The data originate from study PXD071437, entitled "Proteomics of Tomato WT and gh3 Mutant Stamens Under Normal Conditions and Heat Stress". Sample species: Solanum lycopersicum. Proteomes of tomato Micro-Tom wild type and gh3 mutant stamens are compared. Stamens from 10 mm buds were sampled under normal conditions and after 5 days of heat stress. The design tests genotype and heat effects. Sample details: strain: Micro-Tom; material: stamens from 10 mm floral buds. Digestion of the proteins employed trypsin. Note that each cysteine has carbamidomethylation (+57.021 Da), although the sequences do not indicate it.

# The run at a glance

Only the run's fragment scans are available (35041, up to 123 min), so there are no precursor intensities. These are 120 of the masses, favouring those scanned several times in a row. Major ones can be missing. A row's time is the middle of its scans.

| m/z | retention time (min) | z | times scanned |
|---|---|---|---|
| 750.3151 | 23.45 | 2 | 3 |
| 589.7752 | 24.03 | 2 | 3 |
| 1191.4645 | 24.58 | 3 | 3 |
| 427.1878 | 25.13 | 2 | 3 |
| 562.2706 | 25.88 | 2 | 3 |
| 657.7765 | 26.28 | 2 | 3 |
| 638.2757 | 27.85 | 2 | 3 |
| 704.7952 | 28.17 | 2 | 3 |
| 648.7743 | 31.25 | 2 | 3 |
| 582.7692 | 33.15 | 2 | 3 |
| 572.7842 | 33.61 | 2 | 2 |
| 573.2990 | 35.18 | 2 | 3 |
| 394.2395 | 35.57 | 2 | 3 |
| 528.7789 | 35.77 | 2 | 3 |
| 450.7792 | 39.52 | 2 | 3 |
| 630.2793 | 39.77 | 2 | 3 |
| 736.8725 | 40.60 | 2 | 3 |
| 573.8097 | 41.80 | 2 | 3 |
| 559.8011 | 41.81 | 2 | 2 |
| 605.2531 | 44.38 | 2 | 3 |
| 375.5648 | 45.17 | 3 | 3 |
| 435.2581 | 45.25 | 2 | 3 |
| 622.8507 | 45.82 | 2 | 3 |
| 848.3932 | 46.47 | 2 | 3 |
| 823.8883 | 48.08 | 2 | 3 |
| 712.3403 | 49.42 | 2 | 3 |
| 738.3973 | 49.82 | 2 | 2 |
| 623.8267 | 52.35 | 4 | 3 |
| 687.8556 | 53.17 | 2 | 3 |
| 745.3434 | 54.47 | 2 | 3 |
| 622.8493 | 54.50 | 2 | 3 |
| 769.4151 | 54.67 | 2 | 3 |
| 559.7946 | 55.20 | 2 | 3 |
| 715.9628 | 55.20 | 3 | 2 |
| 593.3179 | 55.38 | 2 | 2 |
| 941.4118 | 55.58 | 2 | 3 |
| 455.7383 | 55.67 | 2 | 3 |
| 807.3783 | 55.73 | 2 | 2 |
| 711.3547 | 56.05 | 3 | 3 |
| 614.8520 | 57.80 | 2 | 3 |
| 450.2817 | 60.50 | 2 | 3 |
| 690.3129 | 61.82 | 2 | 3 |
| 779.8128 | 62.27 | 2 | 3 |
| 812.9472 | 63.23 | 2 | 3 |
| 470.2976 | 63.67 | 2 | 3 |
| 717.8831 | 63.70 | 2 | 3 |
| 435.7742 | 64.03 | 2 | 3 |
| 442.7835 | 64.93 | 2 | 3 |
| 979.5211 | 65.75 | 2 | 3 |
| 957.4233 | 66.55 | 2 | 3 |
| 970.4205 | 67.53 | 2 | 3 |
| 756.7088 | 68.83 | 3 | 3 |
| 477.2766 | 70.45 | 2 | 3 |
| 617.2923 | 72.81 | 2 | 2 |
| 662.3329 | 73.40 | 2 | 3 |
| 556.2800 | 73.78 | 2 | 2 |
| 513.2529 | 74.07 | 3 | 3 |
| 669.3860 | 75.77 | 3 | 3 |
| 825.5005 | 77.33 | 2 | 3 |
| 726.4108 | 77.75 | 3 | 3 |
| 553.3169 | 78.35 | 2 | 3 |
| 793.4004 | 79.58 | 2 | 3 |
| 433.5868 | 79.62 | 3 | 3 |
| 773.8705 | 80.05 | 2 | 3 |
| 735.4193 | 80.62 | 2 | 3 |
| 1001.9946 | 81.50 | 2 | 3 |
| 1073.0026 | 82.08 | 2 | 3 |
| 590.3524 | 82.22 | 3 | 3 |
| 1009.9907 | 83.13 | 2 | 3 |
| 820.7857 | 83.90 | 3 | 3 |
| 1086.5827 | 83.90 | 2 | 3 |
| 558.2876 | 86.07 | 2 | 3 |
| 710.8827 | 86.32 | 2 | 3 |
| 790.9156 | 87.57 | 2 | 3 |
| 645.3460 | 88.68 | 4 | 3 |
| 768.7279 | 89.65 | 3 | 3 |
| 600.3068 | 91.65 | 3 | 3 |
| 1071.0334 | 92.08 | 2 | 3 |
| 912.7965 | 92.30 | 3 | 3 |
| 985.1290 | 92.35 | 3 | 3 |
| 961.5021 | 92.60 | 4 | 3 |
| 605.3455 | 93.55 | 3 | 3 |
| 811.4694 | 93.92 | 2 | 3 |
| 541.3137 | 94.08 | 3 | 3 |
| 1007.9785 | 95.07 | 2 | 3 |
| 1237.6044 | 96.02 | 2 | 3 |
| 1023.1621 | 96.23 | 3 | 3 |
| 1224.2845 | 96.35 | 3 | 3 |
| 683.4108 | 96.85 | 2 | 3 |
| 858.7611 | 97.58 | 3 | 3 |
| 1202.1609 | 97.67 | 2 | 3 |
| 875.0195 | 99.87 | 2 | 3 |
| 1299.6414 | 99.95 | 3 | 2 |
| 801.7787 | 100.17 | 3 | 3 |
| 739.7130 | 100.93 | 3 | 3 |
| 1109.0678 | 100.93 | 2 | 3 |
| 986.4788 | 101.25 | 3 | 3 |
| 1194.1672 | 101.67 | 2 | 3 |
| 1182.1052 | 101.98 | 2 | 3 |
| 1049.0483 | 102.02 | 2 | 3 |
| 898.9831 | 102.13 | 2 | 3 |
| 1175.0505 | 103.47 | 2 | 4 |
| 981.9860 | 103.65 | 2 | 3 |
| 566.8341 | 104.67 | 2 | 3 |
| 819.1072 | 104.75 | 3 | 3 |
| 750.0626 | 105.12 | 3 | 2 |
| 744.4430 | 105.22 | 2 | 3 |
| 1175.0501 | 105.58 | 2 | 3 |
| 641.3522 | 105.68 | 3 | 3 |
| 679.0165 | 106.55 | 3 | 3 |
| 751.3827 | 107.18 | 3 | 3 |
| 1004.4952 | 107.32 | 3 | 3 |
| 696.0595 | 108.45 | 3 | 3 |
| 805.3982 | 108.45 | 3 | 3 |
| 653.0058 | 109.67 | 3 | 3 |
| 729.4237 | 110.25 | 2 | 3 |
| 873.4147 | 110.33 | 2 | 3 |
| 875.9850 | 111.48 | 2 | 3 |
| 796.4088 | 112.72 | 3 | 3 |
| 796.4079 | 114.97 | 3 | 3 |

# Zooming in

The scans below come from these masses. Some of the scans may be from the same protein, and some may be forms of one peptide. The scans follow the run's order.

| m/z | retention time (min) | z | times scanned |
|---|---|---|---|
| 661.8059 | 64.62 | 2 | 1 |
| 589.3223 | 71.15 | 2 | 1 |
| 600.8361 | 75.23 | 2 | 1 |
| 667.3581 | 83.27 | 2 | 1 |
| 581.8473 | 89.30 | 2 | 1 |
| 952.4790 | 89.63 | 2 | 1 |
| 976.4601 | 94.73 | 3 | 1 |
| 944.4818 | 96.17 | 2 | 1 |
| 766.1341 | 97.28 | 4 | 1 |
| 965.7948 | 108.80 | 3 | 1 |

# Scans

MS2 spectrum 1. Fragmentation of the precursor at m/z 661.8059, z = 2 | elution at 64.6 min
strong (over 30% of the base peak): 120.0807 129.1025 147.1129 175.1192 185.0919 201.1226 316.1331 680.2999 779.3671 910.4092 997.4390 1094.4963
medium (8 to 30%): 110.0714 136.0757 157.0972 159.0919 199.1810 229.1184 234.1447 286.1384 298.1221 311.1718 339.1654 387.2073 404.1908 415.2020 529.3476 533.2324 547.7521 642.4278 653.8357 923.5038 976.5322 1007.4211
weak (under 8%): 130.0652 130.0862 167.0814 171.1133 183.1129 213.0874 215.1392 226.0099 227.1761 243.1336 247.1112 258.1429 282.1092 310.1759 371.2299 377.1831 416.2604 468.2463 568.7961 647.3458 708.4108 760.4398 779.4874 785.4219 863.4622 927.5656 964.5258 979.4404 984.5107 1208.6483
Ions assigned: 175.1192 is y(1), 404.1908 is y(3), 533.2324 is y(4), 680.2999 is y(5), 779.3671 is y(6), 910.4092 is y(7), 997.4390 is y(8), 1094.4963 is y(9), 547.7521 is y(9)^2+, 229.1184 is b(2), 979.4404 is y(8)-H2O, 201.1226 is a(2), 157.0972 is internal PS-CO, 167.0814 is internal PS-H2O, 185.0919 is internal PS, 213.0874 is internal DP, 298.1221 is internal PSM-H2O, 316.1331 is internal PSM, 415.2020 is internal PSMV, 120.0807 is imm F
What it could be:
* IDPSMVFENDR (99%)
Protein: Cell wall hydroxyproline-rich glycoprotein (A0A3Q7J2M6)

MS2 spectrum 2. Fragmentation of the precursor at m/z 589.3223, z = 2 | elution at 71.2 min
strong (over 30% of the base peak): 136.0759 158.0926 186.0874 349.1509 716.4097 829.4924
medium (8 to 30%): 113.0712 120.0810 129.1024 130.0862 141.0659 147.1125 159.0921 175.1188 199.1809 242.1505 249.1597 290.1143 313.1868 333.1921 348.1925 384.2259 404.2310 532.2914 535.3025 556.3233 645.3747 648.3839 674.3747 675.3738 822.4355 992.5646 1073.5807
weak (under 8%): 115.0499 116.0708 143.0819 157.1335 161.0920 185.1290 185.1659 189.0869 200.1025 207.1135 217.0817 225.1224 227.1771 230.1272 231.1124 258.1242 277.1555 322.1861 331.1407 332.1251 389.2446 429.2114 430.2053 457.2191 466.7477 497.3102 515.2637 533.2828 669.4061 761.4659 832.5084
Ions assigned: 147.1125 is y(1), 333.1921 is y(2), 404.2310 is y(3), 532.2914 is y(4), 645.3747 is y(5), 716.4097 is y(6), 829.4924 is y(7), 992.5646 is y(8), 186.0874 is b(2), 349.1509 is b(3), 129.1024 is y(1)-H2O, 130.0862 is y(1)-NH3, 331.1407 is b(3)-H2O, 332.1251 is b(3)-NH3, 515.2637 is b(5)-H2O, 158.0926 is a(2), 157.1335 is internal IA-CO, 185.1290 is internal IA, 200.1025 is internal QA, 230.1272 is internal AW-CO, 242.1505 is internal LQ, 249.1597 is internal YI-CO, 258.1242 is internal AW, 277.1555 is internal YI, 313.1868 is internal ALQ, 348.1925 is internal AYI, 384.2259 is internal ALQA, 136.0759 is imm Y, 159.0921 is imm W
What it could be:
* NAYIALQAWK (99%)
Protein: Cell wall hydroxyproline-rich glycoprotein (A0A3Q7J2M6)

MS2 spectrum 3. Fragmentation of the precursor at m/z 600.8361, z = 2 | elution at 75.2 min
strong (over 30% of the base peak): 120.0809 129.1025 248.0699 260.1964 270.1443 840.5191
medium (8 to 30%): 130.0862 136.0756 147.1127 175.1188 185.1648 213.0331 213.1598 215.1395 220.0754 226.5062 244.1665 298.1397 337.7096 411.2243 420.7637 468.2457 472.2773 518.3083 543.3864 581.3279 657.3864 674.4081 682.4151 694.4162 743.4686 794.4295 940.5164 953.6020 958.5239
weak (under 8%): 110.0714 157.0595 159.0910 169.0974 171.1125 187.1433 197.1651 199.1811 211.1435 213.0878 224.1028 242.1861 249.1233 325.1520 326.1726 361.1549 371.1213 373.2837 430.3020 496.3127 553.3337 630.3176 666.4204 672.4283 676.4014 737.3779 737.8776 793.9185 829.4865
Ions assigned: 147.1127 is y(1), 260.1964 is y(2), 373.2837 is y(3), 430.3020 is y(4), 543.3864 is y(5), 672.4283 is y(6), 743.4686 is y(7), 840.5191 is y(8), 420.7637 is y(8)^2+, 953.6020 is y(9), 248.0699 is b(2), 361.1549 is b(3), 129.1025 is y(1)-H2O, 130.0862 is y(1)-NH3, 242.1861 is y(2)-H2O, 220.0754 is a(2), 298.1397 is internal PAE, 411.2243 is internal LPAE, 468.2457 is internal PAEIG, 581.3279 is internal PAEIGL
What it could be:
* SCLPAEIGLLK (99%)
Protein: Cell wall hydroxyproline-rich glycoprotein (A0A3Q7J2M6)

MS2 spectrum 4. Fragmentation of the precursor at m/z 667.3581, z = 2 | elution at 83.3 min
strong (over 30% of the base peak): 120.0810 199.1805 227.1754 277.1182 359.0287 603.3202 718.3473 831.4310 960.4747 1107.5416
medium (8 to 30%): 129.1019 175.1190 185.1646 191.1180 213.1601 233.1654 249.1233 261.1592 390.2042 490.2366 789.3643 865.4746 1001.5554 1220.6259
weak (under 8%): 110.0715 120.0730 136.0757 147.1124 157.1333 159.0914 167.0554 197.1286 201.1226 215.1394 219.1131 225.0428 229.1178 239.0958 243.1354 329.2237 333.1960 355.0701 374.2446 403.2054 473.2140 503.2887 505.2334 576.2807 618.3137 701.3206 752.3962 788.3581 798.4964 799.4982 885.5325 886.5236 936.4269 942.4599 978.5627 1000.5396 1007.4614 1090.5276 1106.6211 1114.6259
Ions assigned: 175.1190 is y(1), 403.2054 is y(3), 490.2366 is y(4), 603.3202 is y(5), 718.3473 is y(6), 831.4310 is y(7), 960.4747 is y(8), 1107.5416 is y(9), 1220.6259 is y(10), 227.1754 is b(2), 374.2446 is b(3), 503.2887 is b(4), 473.2140 is y(4)-NH3, 701.3206 is y(6)-NH3, 942.4599 is y(8)-H2O, 199.1805 is a(2), 201.1226 is internal LS, 215.1394 is internal EL-CO, 229.1178 is internal LD, 233.1654 is internal LF-CO, 243.1354 is internal EL, 249.1233 is internal FE-CO, 261.1592 is internal LF, 277.1182 is internal FE, 390.2042 is internal LFE, 120.0810 is imm F
What it could be:
* ILFELDLSNNR (50%)
* LLFELDISNNR (50%)
Protein: Cell wall hydroxyproline-rich glycoprotein (A0A3Q7J2M6)

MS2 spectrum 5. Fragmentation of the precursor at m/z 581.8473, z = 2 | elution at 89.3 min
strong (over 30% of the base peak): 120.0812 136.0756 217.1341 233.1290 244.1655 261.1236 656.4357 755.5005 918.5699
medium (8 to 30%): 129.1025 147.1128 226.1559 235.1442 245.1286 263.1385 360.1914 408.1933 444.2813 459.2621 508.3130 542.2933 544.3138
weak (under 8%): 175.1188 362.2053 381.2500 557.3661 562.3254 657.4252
Ions assigned: 147.1128 is y(1), 244.1655 is y(2), 444.2813 is y(4), 557.3661 is y(5), 656.4357 is y(6), 755.5005 is y(7), 918.5699 is y(8), 508.3130 is y(9)^2+, 245.1286 is b(2), 408.1933 is b(3), 129.1025 is y(1)-H2O, 226.1559 is y(2)-H2O, 217.1341 is a(2), 233.1290 is internal PY-CO, 235.1442 is internal YV-CO, 261.1236 is internal PY, 263.1385 is internal YV, 360.1914 is internal PYV, 362.2053 is internal YVV, 459.2621 is internal PYVV, 120.0812 is imm F, 136.0756 is imm Y
What it could be:
* FPYVVLSLPK (99%)
Protein: Cell wall hydroxyproline-rich glycoprotein (A0A3Q7J2M6)

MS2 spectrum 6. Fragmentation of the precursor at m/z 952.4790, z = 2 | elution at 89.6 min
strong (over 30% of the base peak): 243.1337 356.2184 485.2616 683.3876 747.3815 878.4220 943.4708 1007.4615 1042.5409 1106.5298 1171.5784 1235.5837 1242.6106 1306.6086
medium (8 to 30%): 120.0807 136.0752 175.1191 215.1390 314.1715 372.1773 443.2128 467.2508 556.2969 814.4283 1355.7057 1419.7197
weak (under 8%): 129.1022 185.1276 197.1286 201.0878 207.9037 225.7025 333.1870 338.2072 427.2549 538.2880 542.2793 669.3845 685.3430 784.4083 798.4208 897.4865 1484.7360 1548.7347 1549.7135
Ions assigned: 175.1191 is y(1), 333.1870 is y(3), 747.3815 is y(7), 878.4220 is y(8), 1007.4615 is y(9), 1106.5298 is y(10), 1235.5837 is y(11), 1306.6086 is y(12), 1548.7347 is y(14), 243.1337 is b(2), 356.2184 is b(3), 485.2616 is b(4), 669.3845 is b(6), 798.4208 is b(7), 897.4865 is b(8), 683.3876 is y(7)-CH4SO, 814.4283 is y(8)-CH4SO, 1042.5409 is y(10)-CH4SO, 1171.5784 is y(11)-CH4SO, 1242.6106 is y(12)-CH4SO, 1355.7057 is y(13)-CH4SO, 1484.7360 is y(14)-CH4SO, 338.2072 is b(3)-H2O, 467.2508 is b(4)-H2O, 215.1390 is a(2), 943.4708 is prec-H2O^2+, 185.1276 is internal LA, 201.0878 is internal AE, 314.1715 is internal ELA, 372.1773 is internal EIE, 427.2549 is internal IELA, 443.2128 is internal ELAE
What it could be:
* LEIELAEVEMPGLM[Oxidation]ASR (99%)
Protein: Adenosylhomocysteinase (SAHH, Q9SWF5)

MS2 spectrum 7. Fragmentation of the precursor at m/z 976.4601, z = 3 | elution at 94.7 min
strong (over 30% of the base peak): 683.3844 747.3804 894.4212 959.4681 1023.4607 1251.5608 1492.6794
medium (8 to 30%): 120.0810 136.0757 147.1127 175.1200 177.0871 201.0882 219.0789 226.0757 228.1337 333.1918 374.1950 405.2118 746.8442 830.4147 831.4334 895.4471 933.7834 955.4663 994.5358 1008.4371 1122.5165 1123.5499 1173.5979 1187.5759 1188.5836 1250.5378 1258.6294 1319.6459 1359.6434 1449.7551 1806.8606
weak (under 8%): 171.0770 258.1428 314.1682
Compared with scan 6, this peptide measures about 1023.42 Da heavier. Recurring here: that scan's y(1), y(3) and y(7).
Ions assigned: 175.1200 is y(1), 333.1918 is y(3), 747.3804 is y(7), 374.1950 is y(7)^2+, 894.4212 is y(8), 1023.4607 is y(9), 1122.5165 is y(10), 1251.5608 is y(11), 1806.8606 is y(16), 1008.4371 is b(9), 1250.5378 is b(11), 1492.6794 is b(13), 746.8442 is b(13)^2+, 683.3844 is y(7)-CH4SO, 959.4681 is y(9)-CH4SO, 1187.5759 is y(11)-CH4SO, 830.4147 is y(15)-H2O^2+, 219.0789 is a(2), 201.0882 is internal AE, 120.0810 is imm F
What it could be:
* DMSQADFGRLEIELAEVEM[Oxidation]PGLM[Oxidation]ASR (90%)
Protein: Adenosylhomocysteinase (SAHH, Q9SWF5)

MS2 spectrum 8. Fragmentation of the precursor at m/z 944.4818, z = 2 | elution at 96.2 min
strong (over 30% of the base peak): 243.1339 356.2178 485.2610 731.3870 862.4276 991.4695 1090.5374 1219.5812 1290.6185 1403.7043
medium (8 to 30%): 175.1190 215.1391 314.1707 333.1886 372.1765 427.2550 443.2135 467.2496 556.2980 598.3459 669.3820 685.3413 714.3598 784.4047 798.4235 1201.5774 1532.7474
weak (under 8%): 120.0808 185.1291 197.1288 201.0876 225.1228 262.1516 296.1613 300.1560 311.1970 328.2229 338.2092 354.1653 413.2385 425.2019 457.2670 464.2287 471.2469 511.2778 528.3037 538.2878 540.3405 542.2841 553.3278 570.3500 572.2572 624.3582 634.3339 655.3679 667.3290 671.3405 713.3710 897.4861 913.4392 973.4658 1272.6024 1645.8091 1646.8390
Compared with scan 6, this peptide measures about 15.99 Da lighter. Shared peaks include that scan's b(2), b(3), b(4), b(6), b(7), b(8), y(1) and y(3). Moved by the same mass: that scan's y(7) to 731.3870, y(8) to 862.4276, y(9) to 991.4695, y(10) to 1090.5374, y(11) to 1219.5812.
Ions assigned: 175.1190 is y(1), 262.1516 is y(2), 333.1886 is y(3), 464.2287 is y(4), 634.3339 is y(6), 731.3870 is y(7), 862.4276 is y(8), 991.4695 is y(9), 1090.5374 is y(10), 1219.5812 is y(11), 1290.6185 is y(12), 1403.7043 is y(13), 1532.7474 is y(14), 243.1339 is b(2), 356.2178 is b(3), 485.2610 is b(4), 598.3459 is b(5), 669.3820 is b(6), 798.4235 is b(7), 897.4861 is b(8), 713.3710 is y(7)-H2O, 714.3598 is y(7)-NH3, 973.4658 is y(9)-H2O, 1201.5774 is y(11)-H2O, 1272.6024 is y(12)-H2O, 225.1228 is b(2)-H2O, 338.2092 is b(3)-H2O, 467.2496 is b(4)-H2O, 215.1391 is a(2), 328.2229 is a(3), 457.2670 is a(4), 570.3500 is a(5), 185.1291 is internal LA, 201.0876 is internal AE, 296.1613 is internal ELA-H2O, 300.1560 is internal AEV, 314.1707 is internal ELA, 354.1653 is internal EIE-H2O, 372.1765 is internal EIE, 413.2385 is internal LAEV, 427.2550 is internal IELA, 443.2135 is internal ELAE
What it could be:
* LEIELAEVEMPGLMASR (99%)
Protein: Adenosylhomocysteinase (SAHH, Q9SWF5)

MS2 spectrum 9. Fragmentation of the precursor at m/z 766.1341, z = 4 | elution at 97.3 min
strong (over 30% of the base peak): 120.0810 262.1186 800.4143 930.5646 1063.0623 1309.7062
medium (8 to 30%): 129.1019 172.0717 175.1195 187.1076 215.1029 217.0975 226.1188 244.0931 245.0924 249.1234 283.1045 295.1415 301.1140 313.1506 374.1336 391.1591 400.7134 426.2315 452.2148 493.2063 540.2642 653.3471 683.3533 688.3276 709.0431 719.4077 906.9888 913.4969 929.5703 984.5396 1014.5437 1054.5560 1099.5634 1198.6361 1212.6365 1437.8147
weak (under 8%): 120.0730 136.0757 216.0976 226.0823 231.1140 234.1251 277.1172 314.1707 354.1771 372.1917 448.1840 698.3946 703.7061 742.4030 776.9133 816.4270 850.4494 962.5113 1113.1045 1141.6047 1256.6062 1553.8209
Ions assigned: 175.1195 is y(1), 540.2642 is y(4), 653.3471 is y(5), 800.4143 is y(6), 400.7134 is y(6)^2+, 913.4969 is y(7), 984.5396 is y(8), 1099.5634 is y(9), 1212.6365 is y(10), 1309.7062 is y(11), 1437.8147 is y(12), 719.4077 is y(12)^2+, 776.9133 is y(13)^2+, 850.4494 is y(14)^2+, 906.9888 is y(15)^2+, 1014.5437 is y(17)^2+, 1063.0623 is y(18)^2+, 709.0431 is y(18)^3+, 262.1186 is b(2), 391.1591 is b(3), 962.5113 is y(16)-NH3^2+, 1054.5560 is y(18)-NH3^2+, 245.0924 is b(2)-NH3, 374.1336 is b(3)-NH3, 234.1251 is a(2), 172.0717 is internal GN, 216.0976 is internal SQ, 226.0823 is internal NE-H2O, 244.0931 is internal NE, 249.1234 is internal EF-CO, 277.1172 is internal EF, 283.1045 is internal EGN-H2O, 295.1415 is internal PSQ-H2O, 301.1140 is internal EGN, 313.1506 is internal PSQ, 426.2315 is internal PSQL, 448.1840 is internal FEGN, 688.3276 is internal PSQLFD, 120.0810 is imm F
What it could be:
* FNEFEGNVPSQLFDKPLDAIFINHNR (99%)
Protein: Cell wall hydroxyproline-rich glycoprotein (A0A3Q7J2M6)

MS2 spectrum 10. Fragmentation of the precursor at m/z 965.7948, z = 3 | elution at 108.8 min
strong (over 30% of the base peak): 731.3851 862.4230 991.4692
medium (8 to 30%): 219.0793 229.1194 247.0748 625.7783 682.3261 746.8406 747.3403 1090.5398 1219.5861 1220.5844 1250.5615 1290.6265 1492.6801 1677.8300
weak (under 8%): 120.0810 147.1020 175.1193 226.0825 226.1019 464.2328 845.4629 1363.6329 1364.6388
Against scan 7, the neutral mass is about 32.00 Da lighter. The peaks in common include scan 7's b(11), b(13), b(13)^2+ and y(1). Moved by the same mass: scan 7's y(8) to 862.4230, y(9) to 991.4692, y(10) to 1090.5398, y(11) to 1219.5861.
Ions assigned: 175.1193 is y(1), 464.2328 is y(4), 731.3851 is y(7), 862.4230 is y(8), 991.4692 is y(9), 1090.5398 is y(10), 1219.5861 is y(11), 1290.6265 is y(12), 247.0748 is b(2), 1250.5615 is b(11), 625.7783 is b(11)^2+, 1363.6329 is b(12), 682.3261 is b(12)^2+, 1492.6801 is b(13), 746.8406 is b(13)^2+, 219.0793 is a(2), 229.1194 is internal EV, 120.0810 is imm F, 747.3403 is b(13)^2+ iso1, 1220.5844 is y(11) iso1, 1364.6388 is b(12) iso1
What it could be:
* DMSQADFGRLEIELAEVEMPGLMASR (90%)
Protein: Adenosylhomocysteinase (SAHH, Q9SWF5)

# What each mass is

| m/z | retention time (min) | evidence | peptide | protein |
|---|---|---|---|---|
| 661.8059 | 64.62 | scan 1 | IDPSMVFENDR | Cell wall hydroxyproline-rich glycoprotein (A0A3Q7J2M6) |
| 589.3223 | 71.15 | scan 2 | NAYIALQAWK | Cell wall hydroxyproline-rich glycoprotein (A0A3Q7J2M6) |
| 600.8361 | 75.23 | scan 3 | SCLPAEIGLLK | Cell wall hydroxyproline-rich glycoprotein (A0A3Q7J2M6) |
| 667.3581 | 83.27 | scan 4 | ILFELDLSNNR (I or L uncertain) | Cell wall hydroxyproline-rich glycoprotein (A0A3Q7J2M6) |
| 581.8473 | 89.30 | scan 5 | FPYVVLSLPK | Cell wall hydroxyproline-rich glycoprotein (A0A3Q7J2M6) |
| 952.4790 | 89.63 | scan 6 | LEIELAEVEMPGLM[Oxidation]ASR | SAHH |
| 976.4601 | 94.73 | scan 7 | DMSQADFGRLEIELAEVEM[Oxidation]PGLM[Oxidation]ASR | SAHH |
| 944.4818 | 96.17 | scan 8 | LEIELAEVEMPGLMASR | SAHH |
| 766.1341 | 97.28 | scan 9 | FNEFEGNVPSQLFDKPLDAIFINHNR | Cell wall hydroxyproline-rich glycoprotein (A0A3Q7J2M6) |
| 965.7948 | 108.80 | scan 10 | DMSQADFGRLEIELAEVEMPGLMASR | SAHH |

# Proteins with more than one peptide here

- Scans 1, 2, 3, 4, 5 and 9: 6 peptides of Cell wall hydroxyproline-rich glycoprotein (A0A3Q7J2M6). These scans cover residues 70-80, 83-92, 178-188, 193-202, 210-235 and 285-295 of its 573 residues.
- Scans 6, 7, 8 and 10: 2 peptides of Adenosylhomocysteinase (SAHH, Q9SWF5). These scans cover residues 18-43 of its 485 residues.